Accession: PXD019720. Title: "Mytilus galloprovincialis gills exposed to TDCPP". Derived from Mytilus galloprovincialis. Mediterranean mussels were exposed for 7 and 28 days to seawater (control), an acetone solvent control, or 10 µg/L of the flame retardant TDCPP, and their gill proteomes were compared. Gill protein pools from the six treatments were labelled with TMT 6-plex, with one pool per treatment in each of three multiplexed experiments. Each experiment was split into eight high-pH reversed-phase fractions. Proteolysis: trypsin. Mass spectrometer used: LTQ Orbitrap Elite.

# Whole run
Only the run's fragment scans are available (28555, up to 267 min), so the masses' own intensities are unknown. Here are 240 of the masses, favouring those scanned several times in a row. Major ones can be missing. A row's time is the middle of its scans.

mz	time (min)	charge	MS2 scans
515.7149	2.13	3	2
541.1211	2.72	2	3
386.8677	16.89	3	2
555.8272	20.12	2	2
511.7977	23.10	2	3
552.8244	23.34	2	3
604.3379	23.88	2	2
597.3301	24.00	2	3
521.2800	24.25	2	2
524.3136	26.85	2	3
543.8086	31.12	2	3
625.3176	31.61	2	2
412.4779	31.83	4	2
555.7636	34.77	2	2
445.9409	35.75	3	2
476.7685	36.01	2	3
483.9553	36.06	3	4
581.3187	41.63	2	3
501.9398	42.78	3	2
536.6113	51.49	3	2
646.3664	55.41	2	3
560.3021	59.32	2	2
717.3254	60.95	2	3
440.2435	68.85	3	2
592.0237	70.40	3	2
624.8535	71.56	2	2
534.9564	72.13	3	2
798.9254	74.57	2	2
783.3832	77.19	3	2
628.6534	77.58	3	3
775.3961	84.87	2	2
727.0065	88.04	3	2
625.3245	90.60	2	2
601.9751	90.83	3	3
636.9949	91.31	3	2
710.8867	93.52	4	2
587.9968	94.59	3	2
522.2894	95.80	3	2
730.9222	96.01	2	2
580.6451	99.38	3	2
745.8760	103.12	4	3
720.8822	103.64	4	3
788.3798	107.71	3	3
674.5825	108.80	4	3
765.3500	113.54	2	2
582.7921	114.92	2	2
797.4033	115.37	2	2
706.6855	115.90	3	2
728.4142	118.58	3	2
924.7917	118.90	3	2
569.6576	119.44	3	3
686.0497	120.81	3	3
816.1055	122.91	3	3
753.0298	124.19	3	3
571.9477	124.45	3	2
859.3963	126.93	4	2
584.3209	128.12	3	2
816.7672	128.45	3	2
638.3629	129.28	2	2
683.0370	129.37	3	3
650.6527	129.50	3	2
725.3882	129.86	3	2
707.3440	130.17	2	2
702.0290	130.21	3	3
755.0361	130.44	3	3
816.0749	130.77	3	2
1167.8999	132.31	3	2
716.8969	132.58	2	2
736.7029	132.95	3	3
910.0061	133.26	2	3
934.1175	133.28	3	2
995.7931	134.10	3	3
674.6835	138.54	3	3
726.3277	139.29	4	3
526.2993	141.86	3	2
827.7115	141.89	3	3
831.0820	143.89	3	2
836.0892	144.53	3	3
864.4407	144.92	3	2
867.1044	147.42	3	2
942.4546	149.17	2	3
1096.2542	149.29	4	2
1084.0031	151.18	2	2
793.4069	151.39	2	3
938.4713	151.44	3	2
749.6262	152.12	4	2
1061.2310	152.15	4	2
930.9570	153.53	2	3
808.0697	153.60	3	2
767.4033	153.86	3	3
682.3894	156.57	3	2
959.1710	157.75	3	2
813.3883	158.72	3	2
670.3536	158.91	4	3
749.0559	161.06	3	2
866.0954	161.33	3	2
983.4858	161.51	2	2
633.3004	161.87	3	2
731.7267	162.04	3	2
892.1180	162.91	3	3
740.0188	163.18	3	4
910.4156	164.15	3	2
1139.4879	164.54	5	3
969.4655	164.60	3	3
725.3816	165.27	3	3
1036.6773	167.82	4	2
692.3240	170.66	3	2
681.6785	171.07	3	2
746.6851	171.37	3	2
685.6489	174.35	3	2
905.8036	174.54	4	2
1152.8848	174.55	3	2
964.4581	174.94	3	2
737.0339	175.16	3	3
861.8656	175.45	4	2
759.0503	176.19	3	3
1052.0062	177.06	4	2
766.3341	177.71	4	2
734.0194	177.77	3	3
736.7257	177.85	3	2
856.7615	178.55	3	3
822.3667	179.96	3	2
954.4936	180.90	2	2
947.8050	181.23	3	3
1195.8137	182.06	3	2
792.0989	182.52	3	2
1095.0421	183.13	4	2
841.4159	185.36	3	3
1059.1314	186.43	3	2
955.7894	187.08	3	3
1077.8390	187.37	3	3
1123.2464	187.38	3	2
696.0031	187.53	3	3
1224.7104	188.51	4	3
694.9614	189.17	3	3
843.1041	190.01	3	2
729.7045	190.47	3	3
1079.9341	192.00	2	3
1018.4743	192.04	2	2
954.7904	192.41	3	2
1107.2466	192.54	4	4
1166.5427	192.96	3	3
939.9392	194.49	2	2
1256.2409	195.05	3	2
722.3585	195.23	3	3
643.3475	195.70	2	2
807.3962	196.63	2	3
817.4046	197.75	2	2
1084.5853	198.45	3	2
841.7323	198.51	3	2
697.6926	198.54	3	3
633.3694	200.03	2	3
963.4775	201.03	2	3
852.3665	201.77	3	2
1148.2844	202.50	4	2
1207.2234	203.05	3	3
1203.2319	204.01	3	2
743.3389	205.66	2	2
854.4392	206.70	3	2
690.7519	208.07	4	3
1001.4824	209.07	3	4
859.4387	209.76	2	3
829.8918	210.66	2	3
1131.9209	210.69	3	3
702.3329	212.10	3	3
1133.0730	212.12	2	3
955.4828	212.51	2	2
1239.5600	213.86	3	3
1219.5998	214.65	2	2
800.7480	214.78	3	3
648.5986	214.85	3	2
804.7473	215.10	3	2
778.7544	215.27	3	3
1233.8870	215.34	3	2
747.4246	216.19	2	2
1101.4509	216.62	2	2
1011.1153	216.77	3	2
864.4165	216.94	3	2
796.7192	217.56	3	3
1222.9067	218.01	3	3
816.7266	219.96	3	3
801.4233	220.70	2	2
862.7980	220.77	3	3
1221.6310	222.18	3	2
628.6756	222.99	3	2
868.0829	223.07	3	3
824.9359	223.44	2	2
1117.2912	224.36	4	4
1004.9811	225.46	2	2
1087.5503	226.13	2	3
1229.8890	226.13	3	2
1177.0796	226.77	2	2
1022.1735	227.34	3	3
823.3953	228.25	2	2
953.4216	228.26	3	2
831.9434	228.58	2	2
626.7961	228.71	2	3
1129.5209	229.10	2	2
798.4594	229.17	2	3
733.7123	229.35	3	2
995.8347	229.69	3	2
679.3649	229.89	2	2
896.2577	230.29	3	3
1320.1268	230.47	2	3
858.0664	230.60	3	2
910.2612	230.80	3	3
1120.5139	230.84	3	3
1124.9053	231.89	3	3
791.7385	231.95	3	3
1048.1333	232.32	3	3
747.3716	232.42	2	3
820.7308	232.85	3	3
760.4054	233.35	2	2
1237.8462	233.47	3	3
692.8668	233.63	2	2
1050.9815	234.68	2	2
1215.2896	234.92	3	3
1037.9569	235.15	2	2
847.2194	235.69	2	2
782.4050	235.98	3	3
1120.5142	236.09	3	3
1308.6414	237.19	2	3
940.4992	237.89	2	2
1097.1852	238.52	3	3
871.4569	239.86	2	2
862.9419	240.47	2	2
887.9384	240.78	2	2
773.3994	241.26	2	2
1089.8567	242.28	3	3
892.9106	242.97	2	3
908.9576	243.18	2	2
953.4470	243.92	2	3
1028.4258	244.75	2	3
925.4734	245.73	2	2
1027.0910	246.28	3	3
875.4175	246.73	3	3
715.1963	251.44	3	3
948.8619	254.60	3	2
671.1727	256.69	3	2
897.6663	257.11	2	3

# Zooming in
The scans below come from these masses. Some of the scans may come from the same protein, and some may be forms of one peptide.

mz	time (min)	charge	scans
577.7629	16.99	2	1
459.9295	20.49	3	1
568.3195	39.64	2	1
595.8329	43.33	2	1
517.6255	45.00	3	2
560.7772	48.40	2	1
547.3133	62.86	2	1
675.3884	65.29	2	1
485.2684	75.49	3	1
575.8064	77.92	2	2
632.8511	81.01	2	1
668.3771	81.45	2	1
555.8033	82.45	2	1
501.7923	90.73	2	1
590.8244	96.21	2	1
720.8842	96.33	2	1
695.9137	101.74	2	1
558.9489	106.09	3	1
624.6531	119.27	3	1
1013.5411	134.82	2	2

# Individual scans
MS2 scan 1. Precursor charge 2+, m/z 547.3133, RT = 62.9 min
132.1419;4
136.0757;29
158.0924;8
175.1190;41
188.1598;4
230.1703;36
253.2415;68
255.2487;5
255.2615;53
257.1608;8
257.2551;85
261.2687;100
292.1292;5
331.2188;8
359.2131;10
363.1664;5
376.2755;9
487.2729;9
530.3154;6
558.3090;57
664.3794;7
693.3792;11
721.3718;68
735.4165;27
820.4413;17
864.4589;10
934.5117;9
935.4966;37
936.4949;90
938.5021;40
Assigned peaks: 175.1190 y1 +R, 664.3794 y6, 735.4165 y7 +A, 359.2131 b1 +[TMT6plex]-E, 487.2729 b3 +AG, 558.3090 b4 +A, 721.3718 b5 +Y, 820.4413 b6 +V, 158.0924 y1-NH3, 257.1608 y2-NH3, 331.2188 a1, 530.3154 a4, 693.3792 a5, 292.1292 internal GAY, 363.1664 internal AGAY, 136.0757 imm Y, 230.1703 cleaved tag
Best match: [TMT6plex]-EAGAYVVR, 99%
From: SEC14-like protein 2 (MGAL_10B039695, A0A8B6CWH3)

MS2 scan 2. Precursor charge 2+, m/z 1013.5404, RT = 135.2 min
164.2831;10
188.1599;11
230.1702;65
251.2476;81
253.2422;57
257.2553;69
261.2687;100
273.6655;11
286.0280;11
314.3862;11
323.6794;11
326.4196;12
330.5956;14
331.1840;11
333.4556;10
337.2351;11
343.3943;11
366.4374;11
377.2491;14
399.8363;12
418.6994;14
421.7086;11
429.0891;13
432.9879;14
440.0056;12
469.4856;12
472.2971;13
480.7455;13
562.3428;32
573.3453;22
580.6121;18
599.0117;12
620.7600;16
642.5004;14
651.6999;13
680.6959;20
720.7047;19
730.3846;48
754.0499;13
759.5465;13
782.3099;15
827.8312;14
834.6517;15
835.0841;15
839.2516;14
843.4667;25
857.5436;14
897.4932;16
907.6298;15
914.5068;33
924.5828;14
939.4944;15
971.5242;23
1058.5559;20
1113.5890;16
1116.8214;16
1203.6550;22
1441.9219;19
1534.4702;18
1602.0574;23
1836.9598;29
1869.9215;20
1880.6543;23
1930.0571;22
Assigned peaks: 562.3428 y3 +GEK[TMT6plex], 897.4932 y6 +TYA, 472.2971 b2 +[TMT6plex]-IE, 730.3846 b4 +EE, 843.4667 b5 +L, 914.5068 b6 +A, 971.5242 b7 +G, 1058.5559 b8 +S, 573.3453 a3, 230.1702 cleaved tag
Best match: [TMT6plex]-IEEELAGSATYAGEK[TMT6plex], 99%
From: Enolase (MGAL_10B060766, A0A8B6C2P9)

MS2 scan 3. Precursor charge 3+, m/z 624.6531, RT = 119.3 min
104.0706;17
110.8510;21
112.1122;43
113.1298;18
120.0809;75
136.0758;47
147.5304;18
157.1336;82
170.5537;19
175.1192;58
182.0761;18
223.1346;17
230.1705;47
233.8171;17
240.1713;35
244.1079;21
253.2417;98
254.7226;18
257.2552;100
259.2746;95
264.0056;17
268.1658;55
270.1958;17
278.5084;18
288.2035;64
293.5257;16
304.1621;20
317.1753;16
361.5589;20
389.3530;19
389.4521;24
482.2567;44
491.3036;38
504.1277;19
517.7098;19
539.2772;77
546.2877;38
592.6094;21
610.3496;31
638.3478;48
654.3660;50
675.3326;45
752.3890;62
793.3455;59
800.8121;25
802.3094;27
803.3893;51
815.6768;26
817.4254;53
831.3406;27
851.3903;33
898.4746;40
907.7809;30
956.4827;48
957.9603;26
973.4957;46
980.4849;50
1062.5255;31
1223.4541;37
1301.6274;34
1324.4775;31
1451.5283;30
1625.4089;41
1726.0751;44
Assigned peaks: 175.1192 y1 +R, 304.1621 y2 +E, 546.2877 y4 +LE, 675.3326 y5 +E, 803.3893 y6 +Q, 973.4957 y8 +GI, 482.2567 b2 +[TMT6plex]-HD, 539.2772 b3 +G, 638.3478 b4 +V, 752.3890 b5 +N, 956.4827 b7 +FG, 610.3496 a4, 120.0809 imm F, 230.1705 cleaved tag
Best match: [TMT6plex]-HDGVNFGIQELEER, 99%
From: Mannosyl-oligosaccharide glucosidase (MGAL_10B082027, A0A8B6FVC7)

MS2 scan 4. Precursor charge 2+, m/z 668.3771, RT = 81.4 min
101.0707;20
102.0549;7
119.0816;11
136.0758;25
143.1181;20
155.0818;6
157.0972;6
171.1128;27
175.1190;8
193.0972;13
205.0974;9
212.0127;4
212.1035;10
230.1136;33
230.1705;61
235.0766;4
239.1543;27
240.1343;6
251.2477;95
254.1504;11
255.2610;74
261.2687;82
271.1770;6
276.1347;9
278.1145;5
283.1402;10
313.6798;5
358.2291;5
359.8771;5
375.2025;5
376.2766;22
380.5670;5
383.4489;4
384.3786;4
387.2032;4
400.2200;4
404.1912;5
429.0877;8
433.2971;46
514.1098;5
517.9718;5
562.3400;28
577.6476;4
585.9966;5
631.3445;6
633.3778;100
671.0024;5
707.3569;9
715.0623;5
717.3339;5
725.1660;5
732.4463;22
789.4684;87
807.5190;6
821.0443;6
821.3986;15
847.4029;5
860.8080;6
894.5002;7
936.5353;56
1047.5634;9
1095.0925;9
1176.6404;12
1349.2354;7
Assigned peaks: 376.2766 y1 +K[TMT6plex], 433.2971 y2 +G, 562.3400 y3 +E, 633.3778 y4 +A, 732.4463 y5 +V, 789.4684 y6 +G, 936.5353 y7 +F, 171.1128 b2 +VA, 400.2200 b4 +TQ, 1047.5634 y8-NH3, 254.1504 b3-H2O, 143.1181 a2, 375.2025 internal FGVA, 101.0707 imm Q, 102.0549 imm E, 230.1705 cleaved tag
Best match: VATQFGVAEGK[TMT6plex], 99%
From: ATP synthase-coupling factor 6, mitochondrial (MGAL_10B092373A, A0A8B6GBE6)

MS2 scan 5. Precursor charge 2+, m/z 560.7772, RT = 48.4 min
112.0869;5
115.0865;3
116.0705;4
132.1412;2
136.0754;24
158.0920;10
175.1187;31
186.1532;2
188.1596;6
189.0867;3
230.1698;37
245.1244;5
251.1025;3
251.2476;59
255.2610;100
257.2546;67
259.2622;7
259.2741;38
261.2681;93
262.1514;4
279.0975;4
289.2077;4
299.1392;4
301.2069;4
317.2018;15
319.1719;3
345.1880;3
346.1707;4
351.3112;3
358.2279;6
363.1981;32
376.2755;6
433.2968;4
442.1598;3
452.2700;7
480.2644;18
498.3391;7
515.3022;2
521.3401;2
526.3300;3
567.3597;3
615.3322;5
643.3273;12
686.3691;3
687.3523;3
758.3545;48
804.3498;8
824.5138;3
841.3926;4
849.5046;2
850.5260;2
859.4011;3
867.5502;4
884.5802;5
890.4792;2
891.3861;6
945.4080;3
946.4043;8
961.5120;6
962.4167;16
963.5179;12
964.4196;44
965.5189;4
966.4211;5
Assigned peaks: 175.1187 y1 +R, 262.1514 y2 +S, 363.1981 y3 +T, 804.3498 y6 +YYD, 317.2018 b1 +[TMT6plex]-S, 480.2644 b2 +Y, 643.3273 b3 +Y, 758.3545 b4 +D, 859.4011 b5 +T, 158.0920 y1-NH3, 245.1244 y2-NH3, 345.1880 y3-H2O, 346.1707 y3-NH3, 841.3926 b5-H2O, 289.2077 a1, 452.2700 a2, 615.3322 a3, 442.1598 internal YYD, 112.0869 imm R-NH3, 136.0754 imm Y, 230.1698 cleaved tag
Best match: [TMT6plex]-SYYDTSR, 99%
From: Uncharacterized protein (MGAL_10B029061, A0A8B6CEW4)

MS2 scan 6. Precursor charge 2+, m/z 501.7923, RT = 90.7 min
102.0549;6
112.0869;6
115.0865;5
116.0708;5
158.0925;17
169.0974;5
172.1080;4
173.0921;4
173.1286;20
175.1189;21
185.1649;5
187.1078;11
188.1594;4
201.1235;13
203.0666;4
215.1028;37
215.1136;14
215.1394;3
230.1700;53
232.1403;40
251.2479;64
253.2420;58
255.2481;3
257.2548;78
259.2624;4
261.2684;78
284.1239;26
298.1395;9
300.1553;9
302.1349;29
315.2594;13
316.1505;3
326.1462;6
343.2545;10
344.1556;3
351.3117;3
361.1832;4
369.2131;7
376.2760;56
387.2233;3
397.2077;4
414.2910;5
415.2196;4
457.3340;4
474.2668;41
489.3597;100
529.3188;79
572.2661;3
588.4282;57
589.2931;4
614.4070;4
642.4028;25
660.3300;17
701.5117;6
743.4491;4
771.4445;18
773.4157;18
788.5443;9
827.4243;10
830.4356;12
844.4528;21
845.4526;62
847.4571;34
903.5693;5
Assigned peaks: 175.1189 y1 +R, 232.1403 y2 +G, 361.1832 y3 +E, 474.2668 y4 +L, 589.2931 y5 +D, 660.3300 y6 +A, 343.2545 b1 +[TMT6plex]-L, 414.2910 b2 +A, 529.3188 b3 +D, 642.4028 b4 +L, 771.4445 b5 +E, 158.0925 y1-NH3, 215.1136 y2-NH3, 344.1556 y3-NH3, 572.2661 y5-NH3, 315.2594 a1, 614.4070 a4, 743.4491 a5, 300.1553 internal ADL, 102.0549 imm E, 112.0869 imm R-NH3, 230.1700 cleaved tag
Best match: [TMT6plex]-LADLEGR, 99%
From: Neurofilament medium polypeptide (Neurofilament 3) (MGAL_10B066059, A0A8B6BJC2)

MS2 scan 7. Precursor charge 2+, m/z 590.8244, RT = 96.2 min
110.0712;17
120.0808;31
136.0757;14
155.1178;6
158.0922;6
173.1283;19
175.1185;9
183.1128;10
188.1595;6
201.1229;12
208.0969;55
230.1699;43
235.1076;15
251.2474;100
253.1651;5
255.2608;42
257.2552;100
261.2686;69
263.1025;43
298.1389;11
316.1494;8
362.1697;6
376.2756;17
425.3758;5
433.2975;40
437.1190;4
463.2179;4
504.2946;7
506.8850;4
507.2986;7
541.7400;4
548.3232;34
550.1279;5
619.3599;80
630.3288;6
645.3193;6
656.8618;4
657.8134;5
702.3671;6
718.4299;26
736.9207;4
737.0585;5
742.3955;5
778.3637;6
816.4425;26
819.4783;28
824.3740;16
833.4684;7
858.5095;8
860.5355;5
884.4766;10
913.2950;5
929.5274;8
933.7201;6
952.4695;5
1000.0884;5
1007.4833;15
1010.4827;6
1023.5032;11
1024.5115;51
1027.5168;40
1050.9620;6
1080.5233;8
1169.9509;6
Assigned peaks: 376.2756 y1 +K[TMT6plex], 433.2975 y2 +G, 548.3232 y3 +D, 619.3599 y4 +A, 718.4299 y5 +V, 819.4783 y6 +T, 263.1025 b2 +FD, 362.1697 b3 +V, 463.2179 b4 +T, 235.1076 a2, 298.1389 internal DVT-H2O, 316.1494 internal DVT, 120.0808 imm F, 230.1699 cleaved tag
Best match: FDVTVADGK[TMT6plex], 99%
From: Rieske domain-containing protein (MGAL_10B086507, A0A8B6CDT6)

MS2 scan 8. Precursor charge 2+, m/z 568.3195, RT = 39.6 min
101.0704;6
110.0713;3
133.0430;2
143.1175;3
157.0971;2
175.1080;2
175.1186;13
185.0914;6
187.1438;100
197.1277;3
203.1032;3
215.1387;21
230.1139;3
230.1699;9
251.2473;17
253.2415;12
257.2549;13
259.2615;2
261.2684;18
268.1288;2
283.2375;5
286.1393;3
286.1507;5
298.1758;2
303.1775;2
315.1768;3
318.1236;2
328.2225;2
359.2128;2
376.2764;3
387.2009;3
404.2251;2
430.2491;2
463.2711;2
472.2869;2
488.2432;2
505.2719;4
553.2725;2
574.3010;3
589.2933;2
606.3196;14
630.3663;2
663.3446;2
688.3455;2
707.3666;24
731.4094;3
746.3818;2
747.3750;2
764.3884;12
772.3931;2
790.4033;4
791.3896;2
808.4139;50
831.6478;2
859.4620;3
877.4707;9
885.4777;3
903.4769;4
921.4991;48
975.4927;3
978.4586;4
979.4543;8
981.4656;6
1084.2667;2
Assigned peaks: 175.1186 y1 +R, 303.1775 y2 +Q, 404.2251 y3 +T, 505.2719 y4 +T, 606.3196 y5 +T, 707.3666 y6 +T, 808.4139 y7 +T, 921.4991 y8 +I, 215.1387 b2 +TI, 328.2225 b3 +I, 286.1507 y2-NH3, 387.2009 y3-NH3, 488.2432 y4-NH3, 589.2933 y5-NH3, 790.4033 y7-H2O, 791.3896 y7-NH3, 197.1277 b2-H2O, 187.1438 a2, 175.1080 internal TT-CO, 185.0914 internal TT-H2O, 203.1032 internal TT, 230.1139 internal TQ, 101.0704 imm Q
Best match: TIITTTTTQR, 99%
From: Lamin B (MGAL_10B030651, A0A8B6EC67)

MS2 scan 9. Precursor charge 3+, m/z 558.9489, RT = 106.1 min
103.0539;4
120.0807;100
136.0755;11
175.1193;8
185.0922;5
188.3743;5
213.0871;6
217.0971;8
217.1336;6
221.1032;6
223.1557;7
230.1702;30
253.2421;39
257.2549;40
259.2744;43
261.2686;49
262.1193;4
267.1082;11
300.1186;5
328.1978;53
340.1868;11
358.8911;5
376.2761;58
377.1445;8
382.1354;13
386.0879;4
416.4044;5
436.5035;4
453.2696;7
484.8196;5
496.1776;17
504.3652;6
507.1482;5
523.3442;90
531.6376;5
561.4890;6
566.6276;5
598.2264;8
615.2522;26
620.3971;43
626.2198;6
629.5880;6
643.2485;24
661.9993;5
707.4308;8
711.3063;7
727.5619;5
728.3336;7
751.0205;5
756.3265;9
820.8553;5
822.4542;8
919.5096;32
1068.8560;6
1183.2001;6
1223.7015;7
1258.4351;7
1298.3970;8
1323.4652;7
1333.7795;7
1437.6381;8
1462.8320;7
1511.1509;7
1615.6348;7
Assigned peaks: 376.2761 y1 +K[TMT6plex], 523.3442 y2 +F, 620.3971 y3 +P, 707.4308 y4 +S, 822.4542 y5 +D, 919.5096 y6 +P, 262.1193 b2 +FN, 377.1445 b3 +D, 643.2485 b5 +EH, 756.3265 b6 +I, 626.2198 b5-NH3, 615.2522 a5, 728.3336 a6, 185.0922 internal SP, 213.0871 internal PD, 267.1082 internal EH, 300.1186 internal PDS, 382.1354 internal DEH, 496.1776 internal NDEH, 120.0807 imm F, 230.1702 cleaved tag
Best match: FNDEHIPDSPFK[TMT6plex], 99%
From: Calponin-homology (CH) domain-containing protein (MGAL_10B092334B, A0A8B6CDM1)

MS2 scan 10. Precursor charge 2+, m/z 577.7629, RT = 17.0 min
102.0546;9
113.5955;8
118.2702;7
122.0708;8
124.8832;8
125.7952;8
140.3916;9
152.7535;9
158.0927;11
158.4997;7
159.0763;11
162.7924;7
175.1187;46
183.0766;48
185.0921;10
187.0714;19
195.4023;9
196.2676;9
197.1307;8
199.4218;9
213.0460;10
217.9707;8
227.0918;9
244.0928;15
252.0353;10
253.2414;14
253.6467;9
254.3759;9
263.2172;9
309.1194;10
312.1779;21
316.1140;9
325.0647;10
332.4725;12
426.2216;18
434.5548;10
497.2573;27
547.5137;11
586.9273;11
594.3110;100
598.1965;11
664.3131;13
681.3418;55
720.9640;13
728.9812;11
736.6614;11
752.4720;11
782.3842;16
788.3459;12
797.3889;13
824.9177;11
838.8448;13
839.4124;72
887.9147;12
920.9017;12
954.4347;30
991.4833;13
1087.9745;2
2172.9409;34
Assigned peaks: 175.1187 y1 +R, 312.1779 y2 +H, 426.2216 y3 +N, 497.2573 y4 +A, 594.3110 y5 +P, 681.3418 y6 +S, 782.3842 y7 +T, 839.4124 y8 +G, 954.4347 y9 +D, 316.1140 b3 +[Acetyl]-SAD, 158.0927 y1-NH3, 664.3131 y6-NH3, 183.0766 b2-H2O, 102.0546 a1, 159.0763 internal GT, 185.0921 internal SP, 187.0714 internal AD, 244.0928 internal ADG
Best match: [Acetyl]-SADGTSPANHR, 99%
From: Importin subunit alpha (MGAL_10B011158, A0A8B6EZB4)

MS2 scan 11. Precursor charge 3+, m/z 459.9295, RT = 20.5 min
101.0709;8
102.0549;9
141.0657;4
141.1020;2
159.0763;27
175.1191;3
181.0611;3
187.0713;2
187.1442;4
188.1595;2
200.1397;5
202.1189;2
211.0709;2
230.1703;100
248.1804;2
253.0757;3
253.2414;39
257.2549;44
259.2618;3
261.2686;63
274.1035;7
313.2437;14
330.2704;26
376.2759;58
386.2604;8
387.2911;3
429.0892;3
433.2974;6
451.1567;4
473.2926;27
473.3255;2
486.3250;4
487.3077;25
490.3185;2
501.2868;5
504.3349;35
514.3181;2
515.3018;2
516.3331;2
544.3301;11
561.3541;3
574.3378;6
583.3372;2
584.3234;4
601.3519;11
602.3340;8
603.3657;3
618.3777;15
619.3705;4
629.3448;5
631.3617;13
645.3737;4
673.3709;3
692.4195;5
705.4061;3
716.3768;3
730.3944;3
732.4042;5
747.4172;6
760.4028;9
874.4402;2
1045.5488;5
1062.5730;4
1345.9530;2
Assigned peaks: 376.2759 y1 +K[TMT6plex], 504.3349 y2 +Q, 618.3777 y3 +N, 747.4172 y4 +E, 159.0763 b2 +SA, 274.1035 b3 +D, 631.3617 b4 +K[TMT6plex], 760.4028 b5 +E, 874.4402 b6 +N, 486.3250 y2-H2O, 487.3077 y2-NH3, 601.3519 y3-NH3, 730.3944 y4-NH3, 544.3301 y5-NH3++, 141.0657 b2-H2O, 603.3657 a4, 732.4042 a5, 584.3234 internal DK[TMT6plex]E-H2O, 602.3340 internal DK[TMT6plex]E, 673.3709 internal ADK[TMT6plex]E, 716.3768 internal DK[TMT6plex]EN, 101.0709 imm Q, 102.0549 imm E, 230.1703 cleaved tag
Best match: SADK[TMT6plex]ENQK[TMT6plex], 99%
From: Heterogeneous nuclear ribonucleoprotein R (MGAL_10B033442, A0A8B6EPK5)

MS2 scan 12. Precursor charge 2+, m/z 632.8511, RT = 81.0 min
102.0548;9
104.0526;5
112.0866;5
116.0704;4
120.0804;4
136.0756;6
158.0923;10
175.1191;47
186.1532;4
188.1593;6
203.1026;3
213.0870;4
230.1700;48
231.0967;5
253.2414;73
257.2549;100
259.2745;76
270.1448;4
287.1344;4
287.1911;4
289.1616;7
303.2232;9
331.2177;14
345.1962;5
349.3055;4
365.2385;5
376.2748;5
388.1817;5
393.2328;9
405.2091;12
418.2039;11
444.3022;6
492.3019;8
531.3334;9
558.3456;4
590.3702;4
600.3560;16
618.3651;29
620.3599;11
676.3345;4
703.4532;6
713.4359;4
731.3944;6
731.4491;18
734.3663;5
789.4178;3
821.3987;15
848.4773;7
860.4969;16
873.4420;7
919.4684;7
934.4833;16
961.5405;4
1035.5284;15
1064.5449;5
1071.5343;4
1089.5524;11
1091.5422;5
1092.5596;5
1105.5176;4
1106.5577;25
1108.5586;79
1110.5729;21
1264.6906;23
Assigned peaks: 175.1191 y1 +R, 405.2091 y3 +TE, 734.3663 y6 +SLE, 821.3987 y7 +S, 934.4833 y8 +I, 331.2177 b1 +[TMT6plex]-T, 444.3022 b2 +I, 531.3334 b3 +S, 618.3651 b4 +S, 731.4491 b5 +L, 860.4969 b6 +E, 961.5405 b7 +T, 158.0923 y1-NH3, 287.1344 y2-NH3, 388.1817 y3-NH3, 600.3560 b4-H2O, 713.4359 b5-H2O, 303.2232 a1, 590.3702 a4, 703.4532 a5, 1264.6906 precursor, 102.0548 imm E, 112.0866 imm R-NH3, 230.1700 cleaved tag
Best match: [TMT6plex]-TISSLETER, 99%
From: Neurofilament medium polypeptide (Neurofilament 3) (MGAL_10B066059, A0A8B6BJC2)

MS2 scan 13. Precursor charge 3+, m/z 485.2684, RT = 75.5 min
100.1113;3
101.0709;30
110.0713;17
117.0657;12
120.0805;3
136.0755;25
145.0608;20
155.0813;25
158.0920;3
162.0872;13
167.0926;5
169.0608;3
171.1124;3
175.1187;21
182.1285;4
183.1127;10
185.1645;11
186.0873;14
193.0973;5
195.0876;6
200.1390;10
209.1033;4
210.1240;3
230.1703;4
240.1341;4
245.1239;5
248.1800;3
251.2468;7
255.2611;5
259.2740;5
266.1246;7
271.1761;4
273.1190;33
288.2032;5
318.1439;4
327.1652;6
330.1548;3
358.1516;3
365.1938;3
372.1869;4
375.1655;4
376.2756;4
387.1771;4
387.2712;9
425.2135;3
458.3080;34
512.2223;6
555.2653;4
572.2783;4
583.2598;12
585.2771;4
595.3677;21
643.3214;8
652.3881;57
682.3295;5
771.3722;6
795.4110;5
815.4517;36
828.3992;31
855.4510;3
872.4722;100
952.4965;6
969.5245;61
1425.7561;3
Assigned peaks: 175.1187 y1 +R, 288.2032 y2 +L, 387.2712 y3 +V, 458.3080 y4 +A, 595.3677 y5 +H, 652.3881 y6 +G, 815.4517 y7 +Y, 872.4722 y8 +G, 969.5245 y9 +P, 145.0608 b2 +SG, 273.1190 b3 +Q, 372.1869 b4 +V, 158.0920 y1-NH3, 271.1761 y2-NH3, 855.4510 y8-NH3, 952.4965 y9-NH3, 117.0657 a2, 245.1239 a3, 155.0813 internal PG, 167.0926 internal GH-CO, 171.1124 internal AV, 186.0873 internal GQ, 195.0876 internal GH, 209.1033 internal HA, 266.1246 internal GHA, 318.1439 internal PGY, 358.1516 internal YGH, 365.1938 internal GHAV, 375.1655 internal PGYG, 512.2223 internal PGYGH, 583.2598 internal PGYGHA, 101.0709 imm Q, 110.0713 imm H, 136.0755 imm Y
Best match: SGQVIPGYGHAVLR, 99%
From: Citrate synthase (MGAL_10B048303, A0A8B6C153)

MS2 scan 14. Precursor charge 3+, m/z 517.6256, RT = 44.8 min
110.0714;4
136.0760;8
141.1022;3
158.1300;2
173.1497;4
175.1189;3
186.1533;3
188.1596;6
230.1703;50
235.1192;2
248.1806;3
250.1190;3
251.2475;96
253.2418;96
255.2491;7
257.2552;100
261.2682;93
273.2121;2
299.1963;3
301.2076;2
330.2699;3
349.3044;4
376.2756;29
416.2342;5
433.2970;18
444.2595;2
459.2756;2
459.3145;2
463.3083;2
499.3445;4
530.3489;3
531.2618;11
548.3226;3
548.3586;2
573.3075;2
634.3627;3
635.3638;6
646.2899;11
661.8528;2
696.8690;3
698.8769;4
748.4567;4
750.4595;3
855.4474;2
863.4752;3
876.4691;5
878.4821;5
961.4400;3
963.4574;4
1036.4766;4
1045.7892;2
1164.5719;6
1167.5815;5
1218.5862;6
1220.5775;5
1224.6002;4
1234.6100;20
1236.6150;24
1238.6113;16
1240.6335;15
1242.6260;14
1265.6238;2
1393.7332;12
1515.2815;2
Assigned peaks: 376.2756 y1 +K[TMT6plex], 433.2970 y2 +G, 548.3226 y3 +D, 301.2076 b1 +[TMT6plex]-A, 416.2342 b2 +D, 531.2618 b3 +D, 646.2899 b4 +D, 273.2121 a1, 230.1703 cleaved tag
Best match: [TMT6plex]-ADDDK[TMT6plex]DGK[TMT6plex], 90%
From: Reticulocalbin-3 (MGAL_10B027368, A0A8B6F3F2)

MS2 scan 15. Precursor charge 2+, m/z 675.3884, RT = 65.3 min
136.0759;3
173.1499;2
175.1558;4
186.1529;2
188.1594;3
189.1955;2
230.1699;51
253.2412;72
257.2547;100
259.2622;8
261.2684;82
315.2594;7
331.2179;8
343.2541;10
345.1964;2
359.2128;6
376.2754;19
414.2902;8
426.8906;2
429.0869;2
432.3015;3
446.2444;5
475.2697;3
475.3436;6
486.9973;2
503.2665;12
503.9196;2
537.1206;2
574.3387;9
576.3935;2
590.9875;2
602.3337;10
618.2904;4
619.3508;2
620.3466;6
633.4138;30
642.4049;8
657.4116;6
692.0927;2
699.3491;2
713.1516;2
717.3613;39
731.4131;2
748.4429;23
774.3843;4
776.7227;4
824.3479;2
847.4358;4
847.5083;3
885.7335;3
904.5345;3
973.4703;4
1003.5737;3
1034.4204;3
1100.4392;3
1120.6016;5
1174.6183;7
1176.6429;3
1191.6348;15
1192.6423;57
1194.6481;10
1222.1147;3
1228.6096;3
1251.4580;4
Assigned peaks: 376.2754 y1 +K[TMT6plex], 475.3436 y2 +V, 576.3935 y3 +T, 633.4138 y4 +G, 748.4429 y5 +N[Deamidated], 847.5083 y6 +V, 904.5345 y7 +G, 359.2128 b1 +[TMT6plex]-E, 446.2444 b2 +S, 503.2665 b3 +G, 602.3337 b4 +V, 717.3613 b5 +N[Deamidated], 774.3843 b6 +G, 731.4131 y5-NH3, 699.3491 b5-H2O, 331.2179 a1, 475.2697 a3, 574.3387 a4, 230.1699 cleaved tag
Best match: [TMT6plex]-ESGVN[Deamidated]GTVK[TMT6plex], 99%
From: UspA domain-containing protein (MGAL_10B055783, A0A8B6BGU1)

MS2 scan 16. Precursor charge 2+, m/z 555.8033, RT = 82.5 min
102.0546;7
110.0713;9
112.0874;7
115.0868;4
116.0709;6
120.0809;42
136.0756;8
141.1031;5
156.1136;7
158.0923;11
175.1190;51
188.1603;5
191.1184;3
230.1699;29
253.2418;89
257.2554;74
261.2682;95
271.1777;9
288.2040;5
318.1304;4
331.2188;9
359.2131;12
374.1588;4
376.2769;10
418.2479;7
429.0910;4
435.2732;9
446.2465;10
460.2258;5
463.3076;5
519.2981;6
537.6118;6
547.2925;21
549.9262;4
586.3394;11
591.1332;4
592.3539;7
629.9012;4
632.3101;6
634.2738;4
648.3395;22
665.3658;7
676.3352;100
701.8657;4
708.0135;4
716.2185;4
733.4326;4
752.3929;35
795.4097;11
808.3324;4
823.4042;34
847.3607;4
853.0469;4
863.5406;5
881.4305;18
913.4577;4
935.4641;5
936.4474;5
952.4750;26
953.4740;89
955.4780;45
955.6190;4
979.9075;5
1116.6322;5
Assigned peaks: 175.1190 y1 +R, 288.2040 y2 +L, 435.2732 y3 +F, 665.3658 y5 +TE, 752.3929 y6 +S, 359.2131 b1 +[TMT6plex]-E, 446.2465 b2 +S, 547.2925 b3 +T, 676.3352 b4 +E, 823.4042 b5 +F, 158.0923 y1-NH3, 271.1777 y2-NH3, 648.3395 y5-NH3, 331.2188 a1, 418.2479 a2, 519.2981 a3, 795.4097 a5, 318.1304 internal STE, 102.0546 imm E, 112.0874 imm R-NH3, 120.0809 imm F, 230.1699 cleaved tag
Best match: [TMT6plex]-ESTEFLR, 85%
From: Cullin-1 (MGAL_10B050468, A0A8B6H982)

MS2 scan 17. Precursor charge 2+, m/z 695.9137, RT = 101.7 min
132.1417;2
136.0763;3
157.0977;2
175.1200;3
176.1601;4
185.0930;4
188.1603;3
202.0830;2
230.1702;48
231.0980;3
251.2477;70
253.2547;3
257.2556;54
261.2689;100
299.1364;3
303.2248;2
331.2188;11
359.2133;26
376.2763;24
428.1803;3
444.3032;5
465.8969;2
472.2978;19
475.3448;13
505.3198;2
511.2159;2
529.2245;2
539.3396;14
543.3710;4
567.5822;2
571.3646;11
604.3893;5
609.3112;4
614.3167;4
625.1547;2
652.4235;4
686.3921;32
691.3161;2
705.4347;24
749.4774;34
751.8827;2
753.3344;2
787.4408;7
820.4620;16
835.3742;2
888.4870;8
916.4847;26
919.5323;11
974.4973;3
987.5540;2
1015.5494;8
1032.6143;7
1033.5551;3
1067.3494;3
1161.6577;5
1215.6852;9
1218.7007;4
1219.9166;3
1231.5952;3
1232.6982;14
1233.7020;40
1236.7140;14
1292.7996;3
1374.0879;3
Assigned peaks: 376.2763 y1 +K[TMT6plex], 475.3448 y2 +V, 604.3893 y3 +E, 705.4347 y4 +T, 820.4620 y5 +D, 919.5323 y6 +V, 1032.6143 y7 +L, 359.2133 b1 +[TMT6plex]-E, 472.2978 b2 +L, 571.3646 b3 +V, 686.3921 b4 +D, 787.4408 b5 +T, 916.4847 b6 +E, 1015.5494 b7 +V, 331.2188 a1, 444.3032 a2, 543.3710 a3, 888.4870 a6, 987.5540 a7, 230.1702 cleaved tag
Best match: [TMT6plex]-ELVDTEVK[TMT6plex], 99%
From: glutamate--tRNA ligase (MGAL_10B036714, A0A8B6CIW3)

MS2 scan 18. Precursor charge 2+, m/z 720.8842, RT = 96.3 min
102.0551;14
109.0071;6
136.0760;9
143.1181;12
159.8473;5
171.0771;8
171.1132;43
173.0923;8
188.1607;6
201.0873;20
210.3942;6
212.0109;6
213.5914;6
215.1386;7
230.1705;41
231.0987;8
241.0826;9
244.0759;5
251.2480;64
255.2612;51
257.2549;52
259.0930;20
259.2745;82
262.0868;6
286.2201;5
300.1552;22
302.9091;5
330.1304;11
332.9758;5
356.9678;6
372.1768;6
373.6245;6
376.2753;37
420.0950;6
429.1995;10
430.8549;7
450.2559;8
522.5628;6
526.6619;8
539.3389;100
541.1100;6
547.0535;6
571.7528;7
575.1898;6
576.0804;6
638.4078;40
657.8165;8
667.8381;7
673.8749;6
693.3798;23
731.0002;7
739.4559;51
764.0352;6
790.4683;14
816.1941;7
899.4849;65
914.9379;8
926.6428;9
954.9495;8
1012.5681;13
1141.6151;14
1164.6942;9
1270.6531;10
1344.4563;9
Assigned peaks: 376.2753 y1 +K[TMT6plex], 539.3389 y2 +Y, 638.4078 y3 +V, 739.4559 y4 +T, 899.4849 y5 +C[Carbamidomethyl], 1012.5681 y6 +L, 1141.6151 y7 +E, 1270.6531 y8 +E, 171.1132 b2 +VA, 300.1552 b3 +E, 429.1995 b4 +E, 143.1181 a2, 330.1304 internal AEE, 372.1768 internal EEL, 102.0551 imm E, 136.0760 imm Y, 230.1705 cleaved tag
Best match: VAEELC[Carbamidomethyl]TVYK[TMT6plex], 99%
From: Heterogeneous nuclear ribonucleoprotein R (MGAL_10B033442, A0A8B6EPK5)

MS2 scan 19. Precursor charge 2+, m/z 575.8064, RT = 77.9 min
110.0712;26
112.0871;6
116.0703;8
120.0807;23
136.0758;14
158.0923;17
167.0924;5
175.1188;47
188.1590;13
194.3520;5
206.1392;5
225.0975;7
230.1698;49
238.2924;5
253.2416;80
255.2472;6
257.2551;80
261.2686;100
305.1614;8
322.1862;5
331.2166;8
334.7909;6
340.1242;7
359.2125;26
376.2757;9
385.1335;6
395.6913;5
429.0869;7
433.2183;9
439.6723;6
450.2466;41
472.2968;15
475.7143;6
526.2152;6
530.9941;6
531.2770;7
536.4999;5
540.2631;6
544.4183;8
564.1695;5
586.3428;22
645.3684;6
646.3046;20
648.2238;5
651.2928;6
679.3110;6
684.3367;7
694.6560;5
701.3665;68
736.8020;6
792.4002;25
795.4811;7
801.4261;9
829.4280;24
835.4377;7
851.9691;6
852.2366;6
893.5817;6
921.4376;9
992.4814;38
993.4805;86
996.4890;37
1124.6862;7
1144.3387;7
Assigned peaks: 175.1188 y1 +R, 322.1862 y2 +F, 450.2466 y3 +Q, 679.3110 y5 +ND, 792.4002 y6 +L, 359.2125 b1 +[TMT6plex]-E, 472.2968 b2 +L, 586.3428 b3 +N, 701.3665 b4 +D, 829.4280 b5 +Q, 158.0923 y1-NH3, 305.1614 y2-NH3, 433.2183 y3-NH3, 684.3367 b4-NH3, 331.2166 a1, 801.4261 a5, 112.0871 imm R-NH3, 120.0807 imm F, 230.1698 cleaved tag
Best match: [TMT6plex]-ELNDQFR, 95%
From: Cullin-1 (MGAL_10B050468, A0A8B6H982)

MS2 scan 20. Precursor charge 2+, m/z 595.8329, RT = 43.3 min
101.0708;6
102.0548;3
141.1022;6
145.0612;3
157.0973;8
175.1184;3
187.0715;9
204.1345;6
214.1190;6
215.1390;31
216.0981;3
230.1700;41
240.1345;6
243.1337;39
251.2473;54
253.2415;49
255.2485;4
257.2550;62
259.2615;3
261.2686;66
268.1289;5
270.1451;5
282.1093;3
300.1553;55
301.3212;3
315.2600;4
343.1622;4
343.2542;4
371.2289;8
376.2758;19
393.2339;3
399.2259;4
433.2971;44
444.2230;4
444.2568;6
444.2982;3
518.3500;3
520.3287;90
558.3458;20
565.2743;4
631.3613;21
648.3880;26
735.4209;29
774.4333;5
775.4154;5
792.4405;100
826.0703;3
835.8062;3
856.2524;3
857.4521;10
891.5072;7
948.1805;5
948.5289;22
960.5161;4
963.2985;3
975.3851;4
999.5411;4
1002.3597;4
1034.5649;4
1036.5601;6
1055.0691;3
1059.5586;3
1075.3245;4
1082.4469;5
Assigned peaks: 376.2758 y1 +K[TMT6plex], 433.2971 y2 +G, 520.3287 y3 +S, 648.3880 y4 +Q, 735.4209 y5 +S, 792.4405 y6 +G, 891.5072 y7 +V, 948.5289 y8 +G, 243.1337 b2 +IE, 300.1553 b3 +G, 399.2259 b4 +V, 631.3613 y4-NH3, 774.4333 y6-H2O, 775.4154 y6-NH3, 1059.5586 y9-H2O, 215.1390 a2, 371.2289 a4, 145.0612 internal GS, 157.0973 internal GV, 187.0715 internal EG, 214.1190 internal GVG, 216.0981 internal SQ, 343.1622 internal EGVG, 101.0708 imm Q, 102.0548 imm E, 230.1700 cleaved tag
Best match: IEGVGSQSGK[TMT6plex], 99%
From: Peptidyl-prolyl cis-trans isomerase (MGAL_10B026660, A0A8B6BIH5)

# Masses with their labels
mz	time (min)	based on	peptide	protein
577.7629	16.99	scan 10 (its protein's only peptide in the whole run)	[Acetyl]-SADGTSPANHR	Importin subunit alpha (A0A8B6EZB4) (rests on one peptide)
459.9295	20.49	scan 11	SADK[TMT6plex]ENQK[TMT6plex]	Heterogeneous nuclear ribonucleoprotein R (A0A8B6EPK5)
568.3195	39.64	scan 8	TIITTTTTQR	Lamin B (A0A8B6EC67)
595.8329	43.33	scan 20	IEGVGSQSGK[TMT6plex]	Peptidyl-prolyl cis-trans isomerase (A0A8B6BIH5)
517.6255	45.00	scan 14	[TMT6plex]-ADDDK[TMT6plex]DGK[TMT6plex]	Reticulocalbin-3 (A0A8B6F3F2)
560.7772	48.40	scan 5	[TMT6plex]-SYYDTSR	Uncharacterized protein (A0A8B6CEW4)
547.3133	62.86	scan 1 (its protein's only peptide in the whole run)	[TMT6plex]-EAGAYVVR	SEC14-like protein 2 (A0A8B6CWH3) (rests on one peptide)
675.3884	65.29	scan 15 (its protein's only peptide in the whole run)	[TMT6plex]-ESGVN[Deamidated]GTVK[TMT6plex]	UspA domain-containing protein (A0A8B6BGU1) (rests on one peptide)
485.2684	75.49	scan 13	SGQVIPGYGHAVLR	Citrate synthase (A0A8B6C153)
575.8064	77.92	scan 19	[TMT6plex]-ELNDQFR	Cullin-1 (A0A8B6H982)
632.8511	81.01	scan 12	[TMT6plex]-TISSLETER	Neurofilament medium polypeptide (Neurofilament 3) (A0A8B6BJC2)
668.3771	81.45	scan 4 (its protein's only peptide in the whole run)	VATQFGVAEGK[TMT6plex]	ATP synthase-coupling factor 6, mitochondrial (A0A8B6GBE6) (rests on one peptide)
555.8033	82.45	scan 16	[TMT6plex]-ESTEFLR	Cullin-1 (A0A8B6H982)
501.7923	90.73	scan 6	[TMT6plex]-LADLEGR	Neurofilament medium polypeptide (Neurofilament 3) (A0A8B6BJC2)
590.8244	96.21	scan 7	FDVTVADGK[TMT6plex]	Rieske domain-containing protein (A0A8B6CDT6)
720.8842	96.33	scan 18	VAEELC[Carbamidomethyl]TVYK[TMT6plex]	Heterogeneous nuclear ribonucleoprotein R (A0A8B6EPK5)
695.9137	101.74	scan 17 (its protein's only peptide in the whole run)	[TMT6plex]-ELVDTEVK[TMT6plex]	glutamate--tRNA ligase (A0A8B6CIW3) (rests on one peptide)
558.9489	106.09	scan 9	FNDEHIPDSPFK[TMT6plex]	Calponin-homology (CH) domain-containing protein (A0A8B6CDM1)
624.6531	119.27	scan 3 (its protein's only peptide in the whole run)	[TMT6plex]-HDGVNFGIQELEER	Mannosyl-oligosaccharide glucosidase (A0A8B6FVC7) (rests on one peptide)
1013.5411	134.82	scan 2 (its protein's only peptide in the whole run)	[TMT6plex]-IEEELAGSATYAGEK[TMT6plex]	Enolase (A0A8B6C2P9) (rests on one peptide)

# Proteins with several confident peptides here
- Scans 6 and 12: 2 peptides of Neurofilament medium polypeptide (Neurofilament 3) (MGAL_10B066059, A0A8B6BJC2). These scans cover residues 230-238 and 379-385 of its 706 residues.
- Scans 11 and 18: 2 peptides of Heterogeneous nuclear ribonucleoprotein R (MGAL_10B033442, A0A8B6EPK5). These scans cover residues 36-45 and 273-280 of its 605 residues.
- Scans 16 and 19: 2 peptides of Cullin-1 (MGAL_10B050468, A0A8B6H982). These scans cover residues 248-254 and 517-523 of its 775 residues.